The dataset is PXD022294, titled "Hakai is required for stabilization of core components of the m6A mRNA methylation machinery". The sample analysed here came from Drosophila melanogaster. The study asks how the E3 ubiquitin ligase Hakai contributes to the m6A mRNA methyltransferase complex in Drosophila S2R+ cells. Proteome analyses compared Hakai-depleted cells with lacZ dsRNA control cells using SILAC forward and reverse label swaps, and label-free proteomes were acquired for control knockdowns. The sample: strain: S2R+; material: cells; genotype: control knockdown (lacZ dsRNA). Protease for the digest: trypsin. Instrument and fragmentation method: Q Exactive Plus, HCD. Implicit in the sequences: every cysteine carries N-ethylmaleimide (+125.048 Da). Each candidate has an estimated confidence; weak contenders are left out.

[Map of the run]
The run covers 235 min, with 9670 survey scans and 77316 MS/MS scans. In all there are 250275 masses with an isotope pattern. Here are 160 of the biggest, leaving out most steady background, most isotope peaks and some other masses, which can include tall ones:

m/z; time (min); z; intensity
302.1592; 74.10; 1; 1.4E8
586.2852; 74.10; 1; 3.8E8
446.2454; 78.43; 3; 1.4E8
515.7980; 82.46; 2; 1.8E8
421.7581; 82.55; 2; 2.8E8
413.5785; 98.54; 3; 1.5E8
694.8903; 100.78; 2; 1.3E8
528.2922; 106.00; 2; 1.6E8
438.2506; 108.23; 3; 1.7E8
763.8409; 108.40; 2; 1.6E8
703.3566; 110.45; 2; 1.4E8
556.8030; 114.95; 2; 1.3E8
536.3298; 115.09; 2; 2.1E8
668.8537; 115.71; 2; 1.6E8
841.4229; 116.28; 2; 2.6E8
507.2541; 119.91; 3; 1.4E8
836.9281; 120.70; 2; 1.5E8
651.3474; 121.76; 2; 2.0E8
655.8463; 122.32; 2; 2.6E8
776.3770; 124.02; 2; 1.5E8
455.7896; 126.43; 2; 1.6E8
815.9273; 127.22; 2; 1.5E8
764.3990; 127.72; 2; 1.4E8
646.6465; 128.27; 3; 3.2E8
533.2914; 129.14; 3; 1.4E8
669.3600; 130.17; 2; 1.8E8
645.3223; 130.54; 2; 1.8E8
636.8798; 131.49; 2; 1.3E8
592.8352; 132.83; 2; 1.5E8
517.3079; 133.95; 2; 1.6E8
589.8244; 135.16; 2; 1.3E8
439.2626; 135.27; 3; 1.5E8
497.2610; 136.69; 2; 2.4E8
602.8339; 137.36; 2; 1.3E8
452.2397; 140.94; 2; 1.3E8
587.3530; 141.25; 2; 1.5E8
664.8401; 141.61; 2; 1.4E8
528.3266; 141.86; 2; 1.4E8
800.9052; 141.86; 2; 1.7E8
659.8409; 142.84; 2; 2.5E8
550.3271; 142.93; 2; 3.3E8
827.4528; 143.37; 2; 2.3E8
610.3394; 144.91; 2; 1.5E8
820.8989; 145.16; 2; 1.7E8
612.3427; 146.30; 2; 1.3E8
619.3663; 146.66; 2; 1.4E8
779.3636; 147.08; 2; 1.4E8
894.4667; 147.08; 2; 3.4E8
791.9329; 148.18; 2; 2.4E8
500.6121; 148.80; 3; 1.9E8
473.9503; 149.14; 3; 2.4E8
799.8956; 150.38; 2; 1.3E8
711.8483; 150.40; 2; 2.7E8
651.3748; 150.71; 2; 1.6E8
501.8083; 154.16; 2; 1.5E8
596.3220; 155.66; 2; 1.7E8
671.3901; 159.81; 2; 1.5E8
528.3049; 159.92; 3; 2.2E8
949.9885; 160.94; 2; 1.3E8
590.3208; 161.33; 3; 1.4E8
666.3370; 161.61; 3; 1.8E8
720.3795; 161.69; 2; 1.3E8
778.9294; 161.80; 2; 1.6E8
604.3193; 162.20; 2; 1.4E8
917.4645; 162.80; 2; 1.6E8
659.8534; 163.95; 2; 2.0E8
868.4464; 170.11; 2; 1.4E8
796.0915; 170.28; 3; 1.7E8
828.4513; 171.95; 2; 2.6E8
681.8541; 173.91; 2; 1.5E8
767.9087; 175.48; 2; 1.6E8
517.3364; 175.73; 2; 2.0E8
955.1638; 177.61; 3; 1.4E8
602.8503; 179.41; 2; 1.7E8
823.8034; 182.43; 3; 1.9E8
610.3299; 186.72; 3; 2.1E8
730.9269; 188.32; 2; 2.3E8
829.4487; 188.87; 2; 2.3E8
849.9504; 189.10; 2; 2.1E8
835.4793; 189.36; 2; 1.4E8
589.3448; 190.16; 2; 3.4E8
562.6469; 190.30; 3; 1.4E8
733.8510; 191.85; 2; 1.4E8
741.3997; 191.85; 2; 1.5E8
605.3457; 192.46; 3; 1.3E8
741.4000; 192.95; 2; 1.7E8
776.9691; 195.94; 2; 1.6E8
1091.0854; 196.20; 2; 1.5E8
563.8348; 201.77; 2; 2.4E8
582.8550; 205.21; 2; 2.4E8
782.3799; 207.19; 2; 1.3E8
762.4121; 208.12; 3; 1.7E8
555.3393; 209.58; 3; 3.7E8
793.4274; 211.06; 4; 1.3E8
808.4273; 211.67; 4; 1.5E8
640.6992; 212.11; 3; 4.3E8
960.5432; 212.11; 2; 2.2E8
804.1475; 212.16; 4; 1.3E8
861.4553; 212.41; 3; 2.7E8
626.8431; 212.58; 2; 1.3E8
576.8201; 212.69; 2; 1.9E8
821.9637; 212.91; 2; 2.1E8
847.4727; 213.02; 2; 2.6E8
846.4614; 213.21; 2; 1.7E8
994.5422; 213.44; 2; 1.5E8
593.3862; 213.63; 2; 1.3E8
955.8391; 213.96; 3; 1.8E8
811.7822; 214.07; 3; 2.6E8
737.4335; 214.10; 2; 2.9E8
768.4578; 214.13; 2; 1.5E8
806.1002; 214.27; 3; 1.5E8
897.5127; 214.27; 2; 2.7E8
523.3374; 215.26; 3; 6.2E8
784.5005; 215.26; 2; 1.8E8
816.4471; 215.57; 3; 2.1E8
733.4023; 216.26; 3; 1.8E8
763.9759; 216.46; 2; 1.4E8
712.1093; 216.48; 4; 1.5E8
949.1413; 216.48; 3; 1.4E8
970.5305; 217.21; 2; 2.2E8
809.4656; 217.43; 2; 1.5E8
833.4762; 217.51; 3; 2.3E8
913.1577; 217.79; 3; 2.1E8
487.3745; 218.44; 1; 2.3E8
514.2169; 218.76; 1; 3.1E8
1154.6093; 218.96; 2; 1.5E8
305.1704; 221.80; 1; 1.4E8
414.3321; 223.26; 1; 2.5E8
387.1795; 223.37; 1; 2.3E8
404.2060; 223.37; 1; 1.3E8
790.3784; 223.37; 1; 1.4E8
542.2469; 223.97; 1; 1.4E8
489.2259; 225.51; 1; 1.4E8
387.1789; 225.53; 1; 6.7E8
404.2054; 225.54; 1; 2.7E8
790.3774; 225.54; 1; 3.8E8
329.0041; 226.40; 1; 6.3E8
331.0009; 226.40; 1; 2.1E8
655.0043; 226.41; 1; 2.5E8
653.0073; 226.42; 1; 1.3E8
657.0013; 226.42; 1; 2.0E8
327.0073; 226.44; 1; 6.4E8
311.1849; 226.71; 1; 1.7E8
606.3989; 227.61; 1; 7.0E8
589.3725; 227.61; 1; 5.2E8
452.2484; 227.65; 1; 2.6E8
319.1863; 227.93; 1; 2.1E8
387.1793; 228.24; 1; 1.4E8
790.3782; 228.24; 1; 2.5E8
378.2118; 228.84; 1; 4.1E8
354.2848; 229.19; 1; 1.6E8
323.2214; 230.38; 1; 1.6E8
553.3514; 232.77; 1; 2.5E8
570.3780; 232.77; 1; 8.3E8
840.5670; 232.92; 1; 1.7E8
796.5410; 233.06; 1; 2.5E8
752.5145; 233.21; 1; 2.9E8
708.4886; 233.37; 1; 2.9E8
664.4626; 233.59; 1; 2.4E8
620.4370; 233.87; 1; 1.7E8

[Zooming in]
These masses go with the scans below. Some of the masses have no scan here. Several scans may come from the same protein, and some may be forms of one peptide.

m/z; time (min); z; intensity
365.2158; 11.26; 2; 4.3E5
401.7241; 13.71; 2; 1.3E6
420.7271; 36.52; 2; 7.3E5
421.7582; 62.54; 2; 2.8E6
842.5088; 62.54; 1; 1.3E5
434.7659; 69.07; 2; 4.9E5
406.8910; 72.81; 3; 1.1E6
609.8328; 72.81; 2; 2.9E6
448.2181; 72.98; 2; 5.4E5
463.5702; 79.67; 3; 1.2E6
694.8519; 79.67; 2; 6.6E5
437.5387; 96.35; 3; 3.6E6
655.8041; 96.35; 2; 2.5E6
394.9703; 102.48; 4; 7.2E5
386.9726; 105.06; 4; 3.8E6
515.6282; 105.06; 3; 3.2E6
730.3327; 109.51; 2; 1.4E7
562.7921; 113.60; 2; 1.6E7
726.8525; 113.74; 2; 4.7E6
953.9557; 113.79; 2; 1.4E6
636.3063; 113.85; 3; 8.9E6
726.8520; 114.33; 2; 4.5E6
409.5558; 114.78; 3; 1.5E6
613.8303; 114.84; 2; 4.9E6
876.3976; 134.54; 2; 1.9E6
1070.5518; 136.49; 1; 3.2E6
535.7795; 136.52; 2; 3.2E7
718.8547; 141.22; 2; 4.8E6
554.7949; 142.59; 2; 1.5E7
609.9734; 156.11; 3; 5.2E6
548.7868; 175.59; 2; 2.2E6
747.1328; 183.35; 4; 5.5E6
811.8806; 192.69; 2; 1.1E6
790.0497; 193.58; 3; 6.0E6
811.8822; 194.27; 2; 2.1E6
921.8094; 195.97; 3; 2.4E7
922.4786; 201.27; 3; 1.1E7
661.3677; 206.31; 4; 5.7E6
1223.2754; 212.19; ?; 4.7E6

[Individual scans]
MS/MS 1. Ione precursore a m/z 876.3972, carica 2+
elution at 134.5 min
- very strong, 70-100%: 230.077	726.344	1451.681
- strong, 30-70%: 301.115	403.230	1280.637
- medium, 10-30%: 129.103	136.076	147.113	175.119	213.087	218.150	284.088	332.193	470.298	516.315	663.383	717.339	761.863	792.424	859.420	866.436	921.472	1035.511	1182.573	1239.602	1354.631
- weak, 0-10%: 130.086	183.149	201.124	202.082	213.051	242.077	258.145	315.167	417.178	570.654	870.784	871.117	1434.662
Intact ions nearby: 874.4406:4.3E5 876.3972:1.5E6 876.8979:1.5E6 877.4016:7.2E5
Best candidate: NDAPN(deam)GFNEEFIANAK
Estimated confidence: high
Ions assigned:
129.103  y1-18
130.086  y1-17
147.113  y1
201.124  y2-17
202.082  a2
213.051  b2-17
213.087  internal-PN(deam)
218.150  y2
230.077  b2
284.088  b3-17
301.115  b3
315.167  y3-17
332.193  y3
403.230  y4
417.178  internal-PN(deam)GF
516.315  y5
663.383  y6
717.339  y13-18^2
726.344  y13^2
761.863  y14^2
792.424  y7
921.472  y8
1035.511  y9
1182.573  y10
1239.602  y11
1354.631  y12
1434.662  y13-17
1451.681  y13

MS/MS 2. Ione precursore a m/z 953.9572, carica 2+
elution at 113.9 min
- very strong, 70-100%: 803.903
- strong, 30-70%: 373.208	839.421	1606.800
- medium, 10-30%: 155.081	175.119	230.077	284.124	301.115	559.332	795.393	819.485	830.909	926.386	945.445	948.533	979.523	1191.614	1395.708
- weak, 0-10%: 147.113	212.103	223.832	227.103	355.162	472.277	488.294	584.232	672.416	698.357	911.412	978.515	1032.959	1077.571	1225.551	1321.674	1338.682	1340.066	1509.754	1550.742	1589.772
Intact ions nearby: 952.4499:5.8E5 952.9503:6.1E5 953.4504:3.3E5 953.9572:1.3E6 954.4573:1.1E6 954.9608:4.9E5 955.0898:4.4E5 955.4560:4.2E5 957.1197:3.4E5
Compared with scan 1, the neutral mass is about 155.12 Da heavier. The peaks in common include scan 1's b2 and b3. Moved by the same mass, divided by the ion's charge: that scan's y12 to 1509.754 (y13 here), y13 to 1606.800 (y14 here), y13^2 to 803.903 (y14^2 here), y14^2 to 839.421 (y15^2 here).
Best candidate: NDAPNGFNEEFIANAKR
Estimated confidence: high
Ions assigned:
175.119  y1
212.103  internal-PN
230.077  b2
284.124  internal-DAP
301.115  b3
488.294  y4
559.332  y5
672.416  y6
698.357  y12^2
795.393  y14-17^2
803.903  y14^2
819.485  y7
830.909  y15-17^2
839.421  y15^2
945.445  p-17^2
948.533  y8
1077.571  y9
1191.614  y10
1338.682  y11
1395.708  y12
1509.754  y13
1589.772  y14-17
1606.800  y14

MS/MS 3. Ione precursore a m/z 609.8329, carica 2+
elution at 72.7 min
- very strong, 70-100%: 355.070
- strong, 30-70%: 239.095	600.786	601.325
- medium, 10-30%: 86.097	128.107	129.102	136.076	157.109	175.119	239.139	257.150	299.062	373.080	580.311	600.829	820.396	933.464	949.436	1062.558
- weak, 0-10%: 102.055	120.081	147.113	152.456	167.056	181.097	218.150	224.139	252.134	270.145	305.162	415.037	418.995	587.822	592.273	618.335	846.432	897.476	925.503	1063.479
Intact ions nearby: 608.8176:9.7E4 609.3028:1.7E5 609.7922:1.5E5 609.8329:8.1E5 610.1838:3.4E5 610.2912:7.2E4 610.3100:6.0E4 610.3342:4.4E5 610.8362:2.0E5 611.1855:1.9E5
Best candidate: RPETAITQFR
Estimated confidence: fairly high
Ions assigned:
86.097  Imm-L/I
102.055  Imm-E
120.081  Imm-F
157.109  y1-18
175.119  y1
305.162  y2-17
600.829  p-18^2
601.325  p-17^2
897.476  b8
1062.558  y9

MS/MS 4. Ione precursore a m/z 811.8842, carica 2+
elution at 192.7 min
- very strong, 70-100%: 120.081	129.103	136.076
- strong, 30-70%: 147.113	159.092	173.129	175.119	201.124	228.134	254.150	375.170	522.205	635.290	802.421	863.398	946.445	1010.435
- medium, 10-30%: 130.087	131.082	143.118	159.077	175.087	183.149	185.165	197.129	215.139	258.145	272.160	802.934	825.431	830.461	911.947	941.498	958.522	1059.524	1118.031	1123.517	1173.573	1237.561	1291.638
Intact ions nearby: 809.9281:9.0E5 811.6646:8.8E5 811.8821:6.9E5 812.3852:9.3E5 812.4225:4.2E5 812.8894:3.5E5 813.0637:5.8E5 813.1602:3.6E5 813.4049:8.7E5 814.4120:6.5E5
Best candidate: ASLNNLM(ox)DILM(ox)CK
Estimated confidence: high
Ions assigned:
129.103  y1-18
130.087  y1-17
131.082  a2
147.113  y1
159.077  b2
254.150  b3-18
272.160  b3
375.170  y2
522.205  y3
635.290  y4
863.398  y6
1010.435  y7
1059.524  y8-64
1123.517  y8
1237.561  y9

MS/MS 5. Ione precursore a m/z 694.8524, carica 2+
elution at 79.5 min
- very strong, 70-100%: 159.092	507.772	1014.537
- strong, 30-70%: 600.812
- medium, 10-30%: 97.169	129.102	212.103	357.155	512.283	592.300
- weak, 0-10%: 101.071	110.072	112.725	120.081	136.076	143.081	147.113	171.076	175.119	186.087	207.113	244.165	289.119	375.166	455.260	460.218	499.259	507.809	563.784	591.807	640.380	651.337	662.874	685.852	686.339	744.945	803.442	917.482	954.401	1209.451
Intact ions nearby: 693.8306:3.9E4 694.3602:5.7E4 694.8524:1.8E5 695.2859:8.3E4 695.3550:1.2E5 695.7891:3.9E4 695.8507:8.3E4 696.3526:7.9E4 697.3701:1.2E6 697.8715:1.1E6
Best candidate: STWPNYKGPGGPK
Estimated confidence: high
Ions assigned:
129.102  y1-18
136.076  Imm-Y
147.113  y1
159.092  Imm-W
171.076  b2-18
212.103  internal-PN
244.165  y2
357.155  b3-18
375.166  b3
455.260  y5
499.259  y10-17^2
507.772  y10^2
512.283  y6
592.300  y11-17^2
600.812  y11^2
640.380  y7
651.337  y12^2
685.852  p-18^2
686.339  p-17^2
803.442  y8
917.482  y9
1014.537  y10

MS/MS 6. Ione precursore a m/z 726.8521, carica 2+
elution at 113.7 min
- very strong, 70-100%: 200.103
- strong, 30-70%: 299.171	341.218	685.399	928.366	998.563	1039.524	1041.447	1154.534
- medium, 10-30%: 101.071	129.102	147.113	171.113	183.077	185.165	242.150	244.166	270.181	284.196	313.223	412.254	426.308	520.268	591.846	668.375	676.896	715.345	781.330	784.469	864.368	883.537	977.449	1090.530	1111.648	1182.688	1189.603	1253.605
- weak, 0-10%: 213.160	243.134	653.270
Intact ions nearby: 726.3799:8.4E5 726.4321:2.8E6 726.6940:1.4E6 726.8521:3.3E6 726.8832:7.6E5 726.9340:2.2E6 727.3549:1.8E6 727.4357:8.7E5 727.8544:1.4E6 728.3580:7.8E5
Best candidate: AQVIIM(ox)QSYCR
Estimated confidence: high
Ions assigned:
101.071  Imm-Q
183.077  b2-17
200.103  b2
299.171  b3
412.254  b4
653.270  y4
781.330  y5
864.368  y6-64
928.366  y6
977.449  y7-64
1041.447  y7
1090.530  y8-64
1154.534  y8
1189.603  y9-64
1253.605  y9
Probably mixed in: VGIAIDVVGQAGKPK, charge 2, m/z 726.43; its peaks: y1 147.113, y2 244.166, b3 270.181, b4 341.218, y7 685.399, y8 784.469, y9 883.537, y10 998.563, y11 1111.648, y12 1182.688

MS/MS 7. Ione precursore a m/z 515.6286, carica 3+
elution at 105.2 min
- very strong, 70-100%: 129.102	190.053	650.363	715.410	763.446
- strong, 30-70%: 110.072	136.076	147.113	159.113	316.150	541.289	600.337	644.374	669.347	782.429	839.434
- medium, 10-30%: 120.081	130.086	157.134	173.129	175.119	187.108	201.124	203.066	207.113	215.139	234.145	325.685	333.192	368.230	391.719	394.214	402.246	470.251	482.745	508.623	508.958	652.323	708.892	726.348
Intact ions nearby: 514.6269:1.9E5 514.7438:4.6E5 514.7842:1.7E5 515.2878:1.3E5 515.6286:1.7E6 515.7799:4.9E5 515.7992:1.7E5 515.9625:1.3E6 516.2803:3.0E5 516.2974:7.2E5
Best candidate: KHEIAAIIQAHWK
Estimated confidence: high
Ions assigned:
110.072  Imm-H
129.102  y1-18
130.086  y1-17
147.113  y1
325.685  b6^2
333.192  y2
391.719  y6^2
470.251  y3
541.289  y4
650.363  b6
652.323  y5-17
669.347  y5
708.892  y12^2
763.446  b7
782.429  y6

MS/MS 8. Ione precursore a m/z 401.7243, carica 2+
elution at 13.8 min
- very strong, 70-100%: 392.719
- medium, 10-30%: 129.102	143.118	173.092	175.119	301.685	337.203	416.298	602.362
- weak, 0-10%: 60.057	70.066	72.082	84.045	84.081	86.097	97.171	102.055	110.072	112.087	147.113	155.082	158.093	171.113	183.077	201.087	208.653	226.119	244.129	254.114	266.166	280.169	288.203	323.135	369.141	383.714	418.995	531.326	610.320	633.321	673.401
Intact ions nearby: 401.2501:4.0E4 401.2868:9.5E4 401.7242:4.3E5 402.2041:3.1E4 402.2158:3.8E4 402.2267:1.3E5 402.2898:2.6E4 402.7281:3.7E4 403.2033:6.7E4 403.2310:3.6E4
Best candidate: EAADKIR
Estimated confidence: high
Ions assigned:
84.045  Imm-E-18
84.081  Imm-K-17
86.097  Imm-L/I
102.055  a1
112.087  Imm-R-17
158.093  y1-17
173.092  a2
175.119  y1
183.077  b2-18
201.087  b2
244.129  a3
254.114  b3-18
266.166  y4^2
288.203  y2
301.685  y5^2
337.203  y6^2
369.141  b4-18
392.719  p-18^2
416.298  y3
531.326  y4
602.362  y5
610.320  b6-18
673.401  y6

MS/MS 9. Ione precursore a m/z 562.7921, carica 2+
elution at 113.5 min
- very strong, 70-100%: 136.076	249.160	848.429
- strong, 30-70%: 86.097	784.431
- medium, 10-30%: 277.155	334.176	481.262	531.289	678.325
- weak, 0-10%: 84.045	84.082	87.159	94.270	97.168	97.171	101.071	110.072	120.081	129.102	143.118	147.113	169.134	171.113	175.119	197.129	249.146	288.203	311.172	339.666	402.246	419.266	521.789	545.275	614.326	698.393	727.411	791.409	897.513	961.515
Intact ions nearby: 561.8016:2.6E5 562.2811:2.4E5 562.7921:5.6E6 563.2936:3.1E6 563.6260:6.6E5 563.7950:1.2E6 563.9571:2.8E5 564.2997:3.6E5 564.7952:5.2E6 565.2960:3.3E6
Best candidate: YLGLM(ox)ENLR
Estimated confidence: high
Ions assigned:
84.045  Imm-E-18
86.097  Imm-L/I
136.076  Imm-Y
143.118  internal-LG-28
171.113  internal-LG
175.119  y1
249.160  a2
277.155  b2
288.203  y2
334.176  b3
339.666  y5^2
402.246  y3
481.262  y8^2
531.289  y4
614.326  y5-64
678.325  y5
727.411  y6-64
784.431  y7-64
791.409  y6
848.429  y7
897.513  y8-64
961.515  y8

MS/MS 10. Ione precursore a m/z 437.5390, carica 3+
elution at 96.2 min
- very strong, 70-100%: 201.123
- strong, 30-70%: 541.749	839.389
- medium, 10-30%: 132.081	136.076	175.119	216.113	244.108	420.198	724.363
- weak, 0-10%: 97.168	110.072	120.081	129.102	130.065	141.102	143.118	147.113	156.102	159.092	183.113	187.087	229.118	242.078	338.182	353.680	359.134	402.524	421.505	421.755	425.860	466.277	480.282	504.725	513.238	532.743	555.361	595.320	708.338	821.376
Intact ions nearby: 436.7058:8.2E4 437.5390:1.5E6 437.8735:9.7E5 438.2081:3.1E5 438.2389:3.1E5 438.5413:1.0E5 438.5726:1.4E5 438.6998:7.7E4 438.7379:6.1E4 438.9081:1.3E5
Best candidate: DLGWDEEKYR
Estimated confidence: high
Ions assigned:
136.076  Imm-Y
159.092  Imm-W
175.119  y1
201.123  a2
216.113  internal-GW-28
229.118  b2
244.108  internal-GW
338.182  y2
353.680  y5-18^2
359.134  internal-GWD
420.198  y6^2
466.277  y3
504.725  y7-17^2
513.238  y7^2
532.743  y8-18^2
541.749  y8^2
595.320  y4
724.363  y5
821.376  y6-18
839.389  y6

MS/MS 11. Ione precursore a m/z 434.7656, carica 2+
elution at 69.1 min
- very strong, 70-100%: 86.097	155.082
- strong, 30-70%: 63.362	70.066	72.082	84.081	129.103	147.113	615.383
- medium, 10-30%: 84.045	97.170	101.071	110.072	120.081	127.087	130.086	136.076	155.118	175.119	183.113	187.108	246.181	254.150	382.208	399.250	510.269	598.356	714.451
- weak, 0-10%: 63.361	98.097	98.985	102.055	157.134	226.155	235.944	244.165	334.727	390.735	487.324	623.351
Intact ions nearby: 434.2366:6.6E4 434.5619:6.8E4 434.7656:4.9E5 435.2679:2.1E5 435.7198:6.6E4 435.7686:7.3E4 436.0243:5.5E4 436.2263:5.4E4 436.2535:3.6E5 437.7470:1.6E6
Best candidate: (+26)-AGVQQLVK
Estimated confidence: fairly high
Ions assigned:
70.066  a1
72.082  Imm-V
84.045  Imm-Q-17
84.081  Imm-K-17
86.097  Imm-L/I
101.071  Imm-Q
127.087  a2
129.103  y1-18
130.086  y1-17
147.113  y1
155.082  b2
226.155  a3
244.165  y4^2
246.181  y2
254.150  b3
382.208  b4
487.324  y4
510.269  b5
598.356  y5-17
615.383  y5
623.351  b6
714.451  y6

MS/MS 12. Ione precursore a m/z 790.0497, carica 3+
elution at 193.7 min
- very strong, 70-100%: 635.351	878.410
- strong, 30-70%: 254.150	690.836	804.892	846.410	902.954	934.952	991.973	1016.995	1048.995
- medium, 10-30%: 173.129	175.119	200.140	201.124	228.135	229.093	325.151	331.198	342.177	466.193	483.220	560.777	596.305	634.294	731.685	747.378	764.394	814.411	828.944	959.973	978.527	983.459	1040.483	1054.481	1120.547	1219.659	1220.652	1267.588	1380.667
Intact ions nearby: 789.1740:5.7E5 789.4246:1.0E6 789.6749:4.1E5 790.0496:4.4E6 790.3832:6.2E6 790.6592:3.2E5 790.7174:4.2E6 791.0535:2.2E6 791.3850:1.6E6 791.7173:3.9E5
Compared with scan 4, this peptide measures about 745.37 Da heavier. Shifted by that mass: that scan's y2 to 1120.547 (y8 here), y3 to 1267.588 (y9 here), y4 to 1380.667 (y10 here).
Best candidate: ASLNNLM(ox)DILM(ox)CKEPSYIR
Estimated confidence: high
Ions assigned:
173.129  internal-SL-28
175.119  y1
200.140  internal-LN-28
201.124  internal-SL
228.135  internal-LN
229.093  internal-NN
254.150  b3-18
342.177  internal-LNN
483.220  b5-17
560.777  y8^2
596.305  b6-17
634.294  y9^2
635.351  y5
690.836  y10^2
747.378  y11^2
764.394  y6
804.892  y12^2
846.410  y13-64^2
878.410  y13^2
902.954  y14-64^2
934.952  y14^2
959.973  y15-64^2
983.459  y15-17^2
991.973  y15^2
1016.995  y16-64^2
1040.483  y16-17^2
1048.995  y16^2
1120.547  y8
1267.588  y9
1380.667  y10

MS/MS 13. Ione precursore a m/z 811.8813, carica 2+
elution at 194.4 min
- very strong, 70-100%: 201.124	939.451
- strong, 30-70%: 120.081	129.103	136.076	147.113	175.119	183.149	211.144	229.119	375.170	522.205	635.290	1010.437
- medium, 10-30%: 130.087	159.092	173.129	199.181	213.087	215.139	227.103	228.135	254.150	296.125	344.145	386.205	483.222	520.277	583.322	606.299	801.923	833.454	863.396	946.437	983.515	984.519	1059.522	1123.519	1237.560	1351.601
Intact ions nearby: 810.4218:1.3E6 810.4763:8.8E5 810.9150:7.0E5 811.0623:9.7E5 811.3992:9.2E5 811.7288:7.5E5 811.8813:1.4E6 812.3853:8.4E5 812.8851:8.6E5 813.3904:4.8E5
Same precursor as scan 4, but 2 min later. Recurring here: that scan's y1, y2, y3, y4, y6, y7, y8 and y9.
Best candidate: ASLNNLM(ox)DILM(ox)CK
Estimated confidence: high
Ions assigned:
129.103  y1-18
130.087  y1-17
147.113  y1
254.150  b3-18
375.170  y2
386.205  b4
483.222  b5-17
522.205  y3
635.290  y4
863.396  y6
946.437  y7-64
1010.437  y7
1059.522  y8-64
1123.519  y8
1237.560  y9
1351.601  y10

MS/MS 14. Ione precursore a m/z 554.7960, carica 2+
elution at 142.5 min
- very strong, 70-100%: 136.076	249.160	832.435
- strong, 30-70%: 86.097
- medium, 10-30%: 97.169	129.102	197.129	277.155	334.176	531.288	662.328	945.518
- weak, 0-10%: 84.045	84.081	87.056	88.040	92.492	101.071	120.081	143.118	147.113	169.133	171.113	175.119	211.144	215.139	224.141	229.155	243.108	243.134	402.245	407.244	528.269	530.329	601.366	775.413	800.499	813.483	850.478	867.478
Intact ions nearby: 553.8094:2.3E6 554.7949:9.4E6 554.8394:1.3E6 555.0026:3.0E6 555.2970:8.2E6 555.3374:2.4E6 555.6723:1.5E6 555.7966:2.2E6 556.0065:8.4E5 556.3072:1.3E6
Relative to scan 9, this peptide measures about 15.99 Da lighter. Recurring here: scan 9's b2, b3, y1, y3 and y4. Shifted by that mass: that scan's y5 to 662.328, y6 to 775.413, y7 to 832.435, y8 to 945.518.
Best candidate: YLGLMENLR
Estimated confidence: high
Ions assigned:
84.045  Imm-E-18
86.097  Imm-L/I
87.056  Imm-N
136.076  Imm-Y
143.118  internal-LG-28
171.113  internal-LG
175.119  y1
249.160  a2
277.155  b2
334.176  b3
402.245  y3
531.288  y4
662.328  y5
775.413  y6
832.435  y7
945.518  y8

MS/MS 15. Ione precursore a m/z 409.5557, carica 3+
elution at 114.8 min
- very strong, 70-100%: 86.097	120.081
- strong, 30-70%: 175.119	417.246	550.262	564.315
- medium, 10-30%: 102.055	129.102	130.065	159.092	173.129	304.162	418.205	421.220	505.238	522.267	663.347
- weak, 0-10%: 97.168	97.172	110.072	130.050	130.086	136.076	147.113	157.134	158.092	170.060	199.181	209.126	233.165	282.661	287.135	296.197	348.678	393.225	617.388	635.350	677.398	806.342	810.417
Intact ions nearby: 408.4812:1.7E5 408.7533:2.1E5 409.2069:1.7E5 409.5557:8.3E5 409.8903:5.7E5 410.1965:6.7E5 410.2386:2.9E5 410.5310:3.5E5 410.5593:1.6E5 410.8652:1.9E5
Best candidate: RTYELFLER
Estimated confidence: high
Ions assigned:
86.097  Imm-L/I
102.055  Imm-E
120.081  Imm-F
136.076  Imm-Y
158.092  y1-17
175.119  y1
209.126  y3^2
282.661  y4^2
287.135  y2-17
304.162  y2
393.225  a3
417.246  y3
421.220  b3
522.267  a4
550.262  b4
564.315  y4
635.350  a5
663.347  b5
677.398  y5
810.417  b6

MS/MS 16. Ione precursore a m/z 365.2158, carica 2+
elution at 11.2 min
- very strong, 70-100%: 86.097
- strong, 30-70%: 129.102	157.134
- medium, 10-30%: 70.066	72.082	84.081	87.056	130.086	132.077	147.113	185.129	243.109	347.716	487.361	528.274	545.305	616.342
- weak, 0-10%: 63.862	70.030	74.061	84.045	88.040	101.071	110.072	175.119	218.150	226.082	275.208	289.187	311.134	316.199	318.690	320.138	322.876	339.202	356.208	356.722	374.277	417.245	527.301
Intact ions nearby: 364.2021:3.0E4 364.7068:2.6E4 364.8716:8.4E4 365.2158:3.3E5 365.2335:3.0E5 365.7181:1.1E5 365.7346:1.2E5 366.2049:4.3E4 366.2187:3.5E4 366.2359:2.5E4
Best candidate: LAQQAAK
Estimated confidence: high
Ions assigned:
84.045  Imm-Q-17
84.081  Imm-K-17
86.097  Imm-L/I
101.071  Imm-Q
129.102  y1-18
130.086  y1-17
147.113  y1
157.134  a2
185.129  b2
218.150  y2
289.187  y3
356.208  p-18^2
417.245  y4
528.274  y5-17
545.305  y5
616.342  y6

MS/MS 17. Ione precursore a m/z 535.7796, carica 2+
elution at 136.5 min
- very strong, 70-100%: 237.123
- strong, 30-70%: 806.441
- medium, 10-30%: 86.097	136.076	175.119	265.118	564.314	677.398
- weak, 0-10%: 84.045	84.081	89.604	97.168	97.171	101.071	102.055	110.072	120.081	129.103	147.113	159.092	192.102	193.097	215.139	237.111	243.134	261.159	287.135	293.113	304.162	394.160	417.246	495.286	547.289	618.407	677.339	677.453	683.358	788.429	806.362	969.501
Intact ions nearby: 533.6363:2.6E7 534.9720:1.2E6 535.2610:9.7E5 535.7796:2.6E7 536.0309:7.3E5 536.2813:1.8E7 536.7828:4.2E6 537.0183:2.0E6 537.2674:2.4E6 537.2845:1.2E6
Relative to scan 15, this peptide measures about 156.10 Da lighter. Recurring here: scan 15's y1, y2, y3, y4 and y5. Moved by the same mass: that scan's b3 to 265.118 (b2 here), b4 to 394.160 (b3 here).
Best candidate: TYELFLER
Estimated confidence: high
Ions assigned:
84.045  Imm-E-18
86.097  Imm-L/I
102.055  Imm-E
120.081  Imm-F
136.076  Imm-Y
175.119  y1
215.139  internal-EL-28
237.123  a2
243.134  internal-EL
261.159  internal-LF
265.118  b2
287.135  y2-17
293.113  internal-YE
304.162  y2
394.160  b3
417.246  y3
547.289  y4-17
564.314  y4
677.398  y5
788.429  y6-18
806.441  y6
969.501  y7

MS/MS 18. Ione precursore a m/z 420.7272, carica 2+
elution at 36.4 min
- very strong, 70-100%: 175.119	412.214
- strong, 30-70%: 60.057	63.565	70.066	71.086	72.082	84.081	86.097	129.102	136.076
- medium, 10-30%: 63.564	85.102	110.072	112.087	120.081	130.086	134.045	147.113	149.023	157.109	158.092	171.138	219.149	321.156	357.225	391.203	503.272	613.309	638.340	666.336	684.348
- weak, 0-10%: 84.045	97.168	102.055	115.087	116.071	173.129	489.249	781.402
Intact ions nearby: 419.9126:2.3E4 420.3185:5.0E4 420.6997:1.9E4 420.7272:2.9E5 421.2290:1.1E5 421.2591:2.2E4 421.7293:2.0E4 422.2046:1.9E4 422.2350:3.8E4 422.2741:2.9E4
Best candidate: RAGFAYR
Estimated confidence: medium
Ions assigned:
112.087  Imm-R-17
120.081  Imm-F
136.076  Imm-Y
157.109  y1-18
158.092  y1-17
175.119  y1
321.156  y2-17
412.214  p-17^2
503.272  b5
613.309  y5
638.340  a6
666.336  b6
684.348  y6

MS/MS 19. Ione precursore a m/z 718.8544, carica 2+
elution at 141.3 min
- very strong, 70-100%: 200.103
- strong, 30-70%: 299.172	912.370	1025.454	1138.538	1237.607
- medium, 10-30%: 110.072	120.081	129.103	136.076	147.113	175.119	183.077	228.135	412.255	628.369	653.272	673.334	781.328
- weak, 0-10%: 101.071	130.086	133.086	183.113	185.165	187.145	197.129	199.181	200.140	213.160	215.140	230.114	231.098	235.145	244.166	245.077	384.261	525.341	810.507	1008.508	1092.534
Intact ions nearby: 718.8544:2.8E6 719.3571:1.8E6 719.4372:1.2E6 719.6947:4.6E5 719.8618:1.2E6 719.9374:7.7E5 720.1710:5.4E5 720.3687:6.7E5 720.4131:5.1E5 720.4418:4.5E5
Against scan 6, the neutral mass is about 16.00 Da lighter. The peaks in common include that scan's b2, b3, b4, y4 and y5. Shifted by that mass: that scan's y6 to 912.370, y7 to 1025.454, y8 to 1138.538, y9 to 1237.607.
Best candidate: AQVIIMQSYCR
Estimated confidence: high
Ions assigned:
101.071  Imm-Q
136.076  Imm-Y
175.119  y1
183.077  b2-17
185.165  internal-VI-28
200.103  b2
200.140  internal-QV-28
213.160  internal-VI
228.135  internal-QV
299.172  b3
384.261  a4
412.255  b4
525.341  b5
653.272  y4
781.328  y5
912.370  y6
1025.454  y7
1138.538  y8
1237.607  y9

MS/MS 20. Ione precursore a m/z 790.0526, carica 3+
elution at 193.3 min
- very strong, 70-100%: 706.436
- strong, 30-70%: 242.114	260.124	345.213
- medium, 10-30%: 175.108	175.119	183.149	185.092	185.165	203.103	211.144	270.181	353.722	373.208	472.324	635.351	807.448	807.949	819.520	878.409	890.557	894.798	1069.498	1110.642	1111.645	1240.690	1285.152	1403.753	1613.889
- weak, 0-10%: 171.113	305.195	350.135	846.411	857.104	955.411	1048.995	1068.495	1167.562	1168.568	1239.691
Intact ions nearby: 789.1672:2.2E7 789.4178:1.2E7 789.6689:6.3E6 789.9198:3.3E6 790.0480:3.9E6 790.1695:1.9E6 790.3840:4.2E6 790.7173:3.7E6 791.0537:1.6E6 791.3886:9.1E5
Same precursor as scan 12 and at about the same time. Shared peaks include that scan's y1, y5, y13^2 and y16^2.
Best candidate: ASLNNLM(ox)DILM(ox)CKEPSYIR
Estimated confidence: low
Ions assigned:
175.119  y1
635.351  y5
846.411  y13-64^2
878.409  y13^2
1048.995  y16^2
Probably mixed in: TTGIVLDSGDGVSHTVPIYEGYALPHAILR, charge 4, m/z 788.67; its peaks: b2 203.103, b3 260.124, b4 373.208, y4 472.324, y6 706.436, y7 819.520, y8 890.557, y10 1110.642, y11 1239.691

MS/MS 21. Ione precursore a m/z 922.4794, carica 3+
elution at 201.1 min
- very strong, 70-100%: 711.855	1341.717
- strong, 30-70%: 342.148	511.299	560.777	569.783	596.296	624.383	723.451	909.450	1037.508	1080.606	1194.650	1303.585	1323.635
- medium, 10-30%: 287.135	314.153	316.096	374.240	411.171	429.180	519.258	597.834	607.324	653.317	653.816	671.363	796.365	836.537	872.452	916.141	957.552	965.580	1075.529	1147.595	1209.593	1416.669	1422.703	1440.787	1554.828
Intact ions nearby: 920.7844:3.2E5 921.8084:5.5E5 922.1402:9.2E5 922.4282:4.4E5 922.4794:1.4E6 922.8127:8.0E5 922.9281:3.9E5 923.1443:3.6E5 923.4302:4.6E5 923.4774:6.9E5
Best candidate: CIKPNDLQTANVFNDELVLHQVK selected as M+2
Estimated confidence: high
Ions assigned:
287.135  internal-TAN
314.153  a2
342.148  b2
374.240  y3
511.299  y4
519.258  b8^2
560.777  b9-18^2
569.783  b9^2
596.296  b10-18^2
597.834  y10^2
624.383  y5
653.317  b11-18^2
653.816  b11-18^2+i
671.363  y11^2
711.855  b12^2
723.451  y6
796.365  b6
836.537  y7
909.450  b7
916.141  p-17^3
965.580  y8
1037.508  b8
1080.606  y9
1147.595  y20^2
1194.650  y10
1209.593  b10
1323.635  b11
1341.717  y11
1422.703  b12
1440.787  y12
1554.828  y13

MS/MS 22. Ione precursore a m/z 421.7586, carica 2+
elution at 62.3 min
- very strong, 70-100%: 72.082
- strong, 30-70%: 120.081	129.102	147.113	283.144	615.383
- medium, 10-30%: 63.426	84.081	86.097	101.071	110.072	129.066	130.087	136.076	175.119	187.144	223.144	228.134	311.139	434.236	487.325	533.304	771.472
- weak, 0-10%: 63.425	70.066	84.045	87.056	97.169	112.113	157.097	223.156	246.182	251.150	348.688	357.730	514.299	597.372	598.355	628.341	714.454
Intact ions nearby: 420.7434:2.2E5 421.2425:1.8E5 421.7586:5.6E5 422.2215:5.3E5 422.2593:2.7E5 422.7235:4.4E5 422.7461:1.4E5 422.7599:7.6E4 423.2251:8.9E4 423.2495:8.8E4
Compared with scan 11, this peptide measures about 26.01 Da lighter. Recurring here: scan 11's y1, y2, y4, y5 and y6. Shifted by that mass: that scan's b2 to 129.066, b3 to 228.134.
Best candidate: AGVQQLVK
Estimated confidence: high
Ions assigned:
72.082  Imm-V
84.045  Imm-Q-17
84.081  Imm-K-17
86.097  Imm-L/I
101.071  a2
129.066  b2
129.102  y1-18
130.087  y1-17
147.113  y1
157.097  internal-GV
228.134  b3
246.182  y2
357.730  y6^2
487.325  y4
598.355  y5-17
615.383  y5
714.454  y6
771.472  y7

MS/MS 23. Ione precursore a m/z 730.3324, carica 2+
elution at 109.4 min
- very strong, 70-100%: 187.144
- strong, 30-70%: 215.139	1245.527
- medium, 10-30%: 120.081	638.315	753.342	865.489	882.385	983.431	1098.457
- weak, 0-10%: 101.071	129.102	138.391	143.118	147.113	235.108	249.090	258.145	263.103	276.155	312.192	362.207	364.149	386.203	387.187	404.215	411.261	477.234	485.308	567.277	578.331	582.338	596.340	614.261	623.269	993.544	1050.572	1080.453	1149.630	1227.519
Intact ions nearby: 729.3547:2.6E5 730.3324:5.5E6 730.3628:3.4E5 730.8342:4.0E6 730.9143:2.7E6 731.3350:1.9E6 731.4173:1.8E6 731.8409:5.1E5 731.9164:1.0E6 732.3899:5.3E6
Best candidate: TLFDTEDAYQEK
Estimated confidence: high
Ions assigned:
101.071  Imm-Q
120.081  Imm-F
129.102  y1-18
147.113  y1
187.144  a2
215.139  b2
235.108  internal-AY
258.145  y2-18
263.103  internal-FD
276.155  y2
362.207  b3
364.149  internal-FDT
386.203  y3-18
387.187  y3-17
404.215  y3
477.234  b4
567.277  y4
614.261  y10-18^2
623.269  y10^2
638.315  y5
753.342  y6
882.385  y7
983.431  y8
1080.453  y9-18
1098.457  y9
1227.519  y10-18
1245.527  y10

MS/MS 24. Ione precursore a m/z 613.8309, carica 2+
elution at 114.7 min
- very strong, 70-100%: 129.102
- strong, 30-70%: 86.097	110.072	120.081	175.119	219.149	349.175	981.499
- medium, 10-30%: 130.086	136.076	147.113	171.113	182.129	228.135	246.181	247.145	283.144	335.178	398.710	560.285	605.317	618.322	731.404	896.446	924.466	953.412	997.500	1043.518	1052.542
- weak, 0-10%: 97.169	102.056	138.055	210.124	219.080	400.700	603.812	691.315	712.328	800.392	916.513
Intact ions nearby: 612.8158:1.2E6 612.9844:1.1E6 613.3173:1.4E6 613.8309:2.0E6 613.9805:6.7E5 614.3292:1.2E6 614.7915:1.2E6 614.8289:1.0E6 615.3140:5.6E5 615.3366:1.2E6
Best candidate: RTYELFLER
Estimated confidence: low
Ions assigned:
86.097  Imm-L/I
102.056  Imm-E
120.081  Imm-F
136.076  Imm-Y
175.119  y1
605.317  p-17^2
1052.542  b8

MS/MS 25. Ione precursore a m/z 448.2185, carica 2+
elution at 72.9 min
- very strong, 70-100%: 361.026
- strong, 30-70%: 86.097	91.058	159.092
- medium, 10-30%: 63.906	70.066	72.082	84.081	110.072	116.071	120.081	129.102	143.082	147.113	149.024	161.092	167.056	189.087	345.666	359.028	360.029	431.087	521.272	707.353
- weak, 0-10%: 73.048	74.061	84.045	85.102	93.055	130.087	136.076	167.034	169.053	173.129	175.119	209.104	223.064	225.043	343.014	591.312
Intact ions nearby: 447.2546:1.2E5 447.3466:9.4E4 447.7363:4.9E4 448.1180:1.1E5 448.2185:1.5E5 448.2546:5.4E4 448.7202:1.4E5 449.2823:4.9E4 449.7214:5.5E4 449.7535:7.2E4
Best candidate: STWPNYK
Estimated confidence: fairly high
Ions assigned:
70.066  Imm-P
74.061  Imm-T
84.081  Imm-K-17
129.102  y1-18
130.087  y1-17
136.076  Imm-Y
147.113  y1
159.092  Imm-W
161.092  a2
189.087  b2
345.666  y5-17^2
521.272  y4
707.353  y5

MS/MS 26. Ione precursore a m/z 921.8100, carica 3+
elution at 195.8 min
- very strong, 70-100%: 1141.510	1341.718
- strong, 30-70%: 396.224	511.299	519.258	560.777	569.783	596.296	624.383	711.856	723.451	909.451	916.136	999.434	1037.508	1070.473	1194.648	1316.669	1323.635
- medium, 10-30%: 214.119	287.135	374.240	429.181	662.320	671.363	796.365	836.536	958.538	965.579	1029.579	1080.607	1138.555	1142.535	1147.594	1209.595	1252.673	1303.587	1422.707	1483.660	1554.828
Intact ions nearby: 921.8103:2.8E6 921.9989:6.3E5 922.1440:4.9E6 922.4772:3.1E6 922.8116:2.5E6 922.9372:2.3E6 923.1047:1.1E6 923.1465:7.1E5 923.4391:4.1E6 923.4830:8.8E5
Best candidate: CIKPNDLQTANVFNDELVLHQVK
Estimated confidence: high
Ions assigned:
214.119  internal-NV
287.135  internal-TAN
374.240  y3
511.299  y4
519.258  b8^2
560.777  b9-18^2
569.783  b9^2
596.296  b10-18^2
624.383  y5
662.320  b11^2
671.363  y11^2
711.856  b12^2
723.451  y6
796.365  b6
836.536  y7
909.451  b7
916.136  p-17^3
965.579  y8
1037.508  b8
1080.607  y9
1138.555  b9
1147.594  y20^2
1194.648  y10
1209.595  b10
1323.635  b11
1341.718  y11
1422.707  b12
1554.828  y13

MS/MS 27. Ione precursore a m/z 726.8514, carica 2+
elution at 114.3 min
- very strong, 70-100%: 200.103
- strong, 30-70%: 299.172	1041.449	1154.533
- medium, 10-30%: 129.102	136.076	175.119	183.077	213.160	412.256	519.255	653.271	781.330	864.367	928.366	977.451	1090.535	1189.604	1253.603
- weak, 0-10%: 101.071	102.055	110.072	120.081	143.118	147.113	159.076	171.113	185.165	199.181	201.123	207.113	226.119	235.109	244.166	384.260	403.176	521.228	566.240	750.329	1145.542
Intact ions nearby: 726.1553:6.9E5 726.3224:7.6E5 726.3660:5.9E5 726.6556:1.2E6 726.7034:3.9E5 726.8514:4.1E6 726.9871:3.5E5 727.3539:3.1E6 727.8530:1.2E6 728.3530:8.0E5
The same precursor as scan 6. Shared peaks include that scan's b3, b4, y4, y5, y6, y7, y8 and y9.
Best candidate: AQVIIM(ox)QSYCR
Estimated confidence: high
Ions assigned:
101.071  Imm-Q
136.076  Imm-Y
175.119  y1
183.077  b2-17
185.165  internal-VI-28
200.103  b2
213.160  internal-VI
299.172  b3
384.260  a4
403.176  y2
412.256  b4
521.228  y7^2
566.240  y3
653.271  y4
781.330  y5
864.367  y6-64
928.366  y6
977.451  y7-64
1041.449  y7
1090.535  y8-64
1154.533  y8
1189.604  y9-64
1253.603  y9

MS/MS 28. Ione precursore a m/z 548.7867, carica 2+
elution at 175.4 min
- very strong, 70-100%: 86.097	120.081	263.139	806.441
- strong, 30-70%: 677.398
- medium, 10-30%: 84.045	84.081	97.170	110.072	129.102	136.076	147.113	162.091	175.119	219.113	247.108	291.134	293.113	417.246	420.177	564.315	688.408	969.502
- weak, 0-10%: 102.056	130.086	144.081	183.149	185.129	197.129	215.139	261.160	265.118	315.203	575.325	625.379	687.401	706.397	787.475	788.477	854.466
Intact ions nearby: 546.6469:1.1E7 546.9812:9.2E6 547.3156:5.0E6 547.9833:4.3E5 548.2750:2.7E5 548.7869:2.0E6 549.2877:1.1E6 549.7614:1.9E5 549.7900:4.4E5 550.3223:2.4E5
Against scan 17, the neutral mass is about 26.01 Da heavier. Shared peaks include that scan's y1, y3, y4, y5, y6 and y7. Moved by the same mass: that scan's b2 to 291.134, b3 to 420.177.
Best candidate: (+26)-TYELFLER
Estimated confidence: medium
Ions assigned:
84.045  Imm-E-18
86.097  Imm-L/I
102.056  Imm-E
120.081  Imm-F
136.076  Imm-Y
175.119  y1
261.160  internal-LF
263.139  a2
265.118  internal-YE-28
291.134  b2
293.113  internal-YE
417.246  y3
420.177  b3
564.315  y4
677.398  y5
806.441  y6
969.502  y7

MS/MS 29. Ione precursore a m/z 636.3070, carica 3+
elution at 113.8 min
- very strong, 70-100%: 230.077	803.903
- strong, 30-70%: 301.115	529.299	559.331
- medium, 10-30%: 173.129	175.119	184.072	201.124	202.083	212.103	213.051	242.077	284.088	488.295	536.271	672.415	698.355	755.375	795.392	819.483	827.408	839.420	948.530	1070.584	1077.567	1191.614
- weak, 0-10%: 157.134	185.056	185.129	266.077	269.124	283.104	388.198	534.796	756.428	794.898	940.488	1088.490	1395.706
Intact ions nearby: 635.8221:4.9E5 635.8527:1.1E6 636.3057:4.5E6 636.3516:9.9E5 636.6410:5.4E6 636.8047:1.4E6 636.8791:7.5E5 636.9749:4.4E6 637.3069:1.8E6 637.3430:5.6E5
The same neutral mass as scan 2, at another charge and at about the same time. The peaks in common include that scan's y7, y8, y9, y10, y12, y12^2, y14^2 and y15^2.
Best candidate: NDAPNGFNEEFIANAKR
Estimated confidence: high
Ions assigned:
157.134  internal-IA-28
175.119  y1
185.129  internal-IA
202.083  a2
212.103  internal-PN
213.051  b2-17
230.077  b2
269.124  internal-PNG
283.104  b3-18
284.088  b3-17
301.115  b3
488.295  y4
536.271  y14^3
559.331  y5
672.415  y6
698.355  y12^2
755.375  y13^2
794.898  y14-18^2
795.392  y14-17^2
803.903  y14^2
819.483  y7
839.420  y15^2
948.530  y8
1077.567  y9
1191.614  y10
1395.706  y12

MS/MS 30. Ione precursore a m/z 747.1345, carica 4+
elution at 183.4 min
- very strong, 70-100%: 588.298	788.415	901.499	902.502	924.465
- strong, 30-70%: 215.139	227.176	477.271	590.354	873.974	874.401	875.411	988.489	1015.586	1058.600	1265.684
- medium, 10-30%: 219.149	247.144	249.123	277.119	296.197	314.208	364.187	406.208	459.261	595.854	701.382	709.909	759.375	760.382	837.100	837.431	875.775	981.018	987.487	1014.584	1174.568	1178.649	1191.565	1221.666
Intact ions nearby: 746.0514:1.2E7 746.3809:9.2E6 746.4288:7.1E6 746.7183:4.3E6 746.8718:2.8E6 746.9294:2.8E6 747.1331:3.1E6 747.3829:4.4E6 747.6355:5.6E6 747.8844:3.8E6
Best candidate: TLFDTEDAYQEKKHEIAAIIQAHWK
Estimated confidence: low
Ions assigned:
215.139  b2
837.100  y21^3
837.431  y21^3+i
901.499  y15^2
924.465  y23^3
Probably mixed in: LLSYLISIPSDAAK, charge 2, m/z 745.93; its peaks: b2 227.176, b3 314.208, b4 477.271, y6 588.298, b5 590.354, y7 701.382, y8 788.415, y10 1014.584

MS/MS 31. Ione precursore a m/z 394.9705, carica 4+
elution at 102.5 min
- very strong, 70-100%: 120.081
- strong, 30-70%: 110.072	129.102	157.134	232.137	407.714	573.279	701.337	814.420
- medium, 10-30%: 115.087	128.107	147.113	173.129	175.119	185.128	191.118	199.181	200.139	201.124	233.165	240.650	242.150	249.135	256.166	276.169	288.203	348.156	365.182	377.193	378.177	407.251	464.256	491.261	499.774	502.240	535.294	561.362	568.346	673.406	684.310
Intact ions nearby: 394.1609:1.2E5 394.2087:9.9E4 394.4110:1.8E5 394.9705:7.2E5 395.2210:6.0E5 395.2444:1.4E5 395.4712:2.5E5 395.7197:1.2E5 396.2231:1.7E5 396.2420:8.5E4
Compared with scan 7, this peptide measures about 31.99 Da heavier. Shared peaks include scan 7's y1. Moved by the same mass: that scan's y2 to 365.182, y3 to 502.240, y4 to 573.279, y5 to 701.337, y6 to 814.420.
Best candidate: KHEIAAIIQAHW(diox)K
Estimated confidence: fairly high
Ions assigned:
110.072  Imm-H
129.102  y1-18
147.113  y1
157.134  internal-IA-28
185.128  internal-IA
242.150  internal-IQ
249.135  b2-17
256.166  internal-IAA
348.156  y2-17
365.182  y2
377.193  b3-18
378.177  b3-17
407.714  y6^2
464.256  y7^2
491.261  b4-17
499.774  y8^2
502.240  y3
535.294  y9^2
573.279  y4
684.310  y5-17
701.337  y5
814.420  y6

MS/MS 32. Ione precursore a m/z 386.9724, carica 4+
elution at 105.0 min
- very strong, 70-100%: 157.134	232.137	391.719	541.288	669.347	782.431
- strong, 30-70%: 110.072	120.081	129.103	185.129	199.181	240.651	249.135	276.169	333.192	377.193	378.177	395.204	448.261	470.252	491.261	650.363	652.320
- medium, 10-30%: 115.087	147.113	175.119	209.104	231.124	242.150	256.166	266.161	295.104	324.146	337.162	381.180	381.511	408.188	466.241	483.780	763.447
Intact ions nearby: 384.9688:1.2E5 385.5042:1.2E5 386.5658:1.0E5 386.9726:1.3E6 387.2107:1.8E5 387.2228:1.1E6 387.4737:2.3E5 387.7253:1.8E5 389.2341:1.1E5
Same neutral mass as scan 7, in a different charge state and at about the same time. The peaks in common include that scan's b7, y1, y2, y3, y4, y5, y6 and y6^2.
Best candidate: KHEIAAIIQAHWK
Estimated confidence: high
Ions assigned:
110.072  Imm-H
129.103  y1-18
147.113  y1
157.134  internal-IA-28
185.129  internal-IA
209.104  internal-AH
242.150  internal-IQ
249.135  b2-17
256.166  internal-IAA
266.161  b2
324.146  internal-HW
333.192  y2
337.162  internal-QAH
377.193  b3-18
378.177  b3-17
391.719  y6^2
395.204  b3
448.261  y7^2
470.252  y3
483.780  y8^2
491.261  b4-17
541.288  y4
650.363  b6
652.320  y5-17
669.347  y5
763.447  b7
782.431  y6

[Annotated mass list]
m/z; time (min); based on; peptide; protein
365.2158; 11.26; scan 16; LAQQAAK; Myo61F
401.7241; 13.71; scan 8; EAADKIR; Myo61F
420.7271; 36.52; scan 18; RAGFAYR (uncertain); Myo61F, if the peptide is right
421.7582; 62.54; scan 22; AGVQQLVK; Myo61F
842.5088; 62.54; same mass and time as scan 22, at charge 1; AGVQQLVK; Myo61F
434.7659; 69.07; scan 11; (+26)-AGVQQLVK; Myo61F
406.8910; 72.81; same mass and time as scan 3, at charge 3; RPETAITQFR; Myo61F
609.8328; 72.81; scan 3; RPETAITQFR; Myo61F
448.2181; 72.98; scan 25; STWPNYK; Myo61F
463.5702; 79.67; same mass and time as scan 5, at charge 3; STWPNYKGPGGPK; Myo61F
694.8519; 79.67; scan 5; STWPNYKGPGGPK; Myo61F
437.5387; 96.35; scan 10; DLGWDEEKYR; Myo61F
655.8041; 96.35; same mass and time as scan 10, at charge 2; DLGWDEEKYR; Myo61F
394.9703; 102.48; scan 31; KHEIAAIIQAHW(diox)K; Myo61F
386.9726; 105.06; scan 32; KHEIAAIIQAHWK; Myo61F
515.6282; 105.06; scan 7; KHEIAAIIQAHWK; Myo61F
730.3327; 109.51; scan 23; TLFDTEDAYQEK; Myo61F
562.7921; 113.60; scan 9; YLGLM(ox)ENLR; Myo61F
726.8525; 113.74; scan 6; AQVIIM(ox)QSYCR; Myo61F
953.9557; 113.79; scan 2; NDAPNGFNEEFIANAKR; Myo61F
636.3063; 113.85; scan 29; NDAPNGFNEEFIANAKR; Myo61F
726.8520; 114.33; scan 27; AQVIIM(ox)QSYCR; Myo61F
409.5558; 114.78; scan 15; RTYELFLER; Myo61F
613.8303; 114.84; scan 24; RTYELFLER (only a guess); Myo61F, if the peptide is right
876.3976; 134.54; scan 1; NDAPN(deam)GFNEEFIANAK; Myo61F
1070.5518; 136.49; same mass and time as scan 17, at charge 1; TYELFLER; Myo61F
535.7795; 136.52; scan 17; TYELFLER; Myo61F
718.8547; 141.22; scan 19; AQVIIMQSYCR; Myo61F
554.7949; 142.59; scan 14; YLGLMENLR; Myo61F
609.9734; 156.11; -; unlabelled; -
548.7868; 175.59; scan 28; (+26)-TYELFLER (uncertain); Myo61F, if the peptide is right
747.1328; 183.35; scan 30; TLFDTEDAYQEKKHEIAAIIQAHWK (uncertain); Myo61F, if the peptide is right
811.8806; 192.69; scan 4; ASLNNLM(ox)DILM(ox)CK; Myo61F
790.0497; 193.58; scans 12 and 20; ASLNNLM(ox)DILM(ox)CKEPSYIR; Myo61F
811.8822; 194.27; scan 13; ASLNNLM(ox)DILM(ox)CK; Myo61F
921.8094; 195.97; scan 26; CIKPNDLQTANVFNDELVLHQVK; Myo61F
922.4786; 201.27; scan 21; CIKPNDLQTANVFNDELVLHQVK selected as M+2; Myo61F
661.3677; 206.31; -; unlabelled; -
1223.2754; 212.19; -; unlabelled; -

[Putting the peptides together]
- Scans 1, 2, 3, 4, 5, 6, 7, 8, 9, 10, 11, 12, 13, 14, 15, 16, 17, 19, 21, 22, 23, 25, 26, 27, 29, 31 and 32: 18 peptides of Unconventional myosin IC (Myo61F, Q23979). These scans cover residues 566-626, 636-644, 651-681, 694-718, 731-741, 744-750, 754-760 and 770-786 of its 1035 residues. Scans 18, 20, 24, 28 and 30 may belong here too.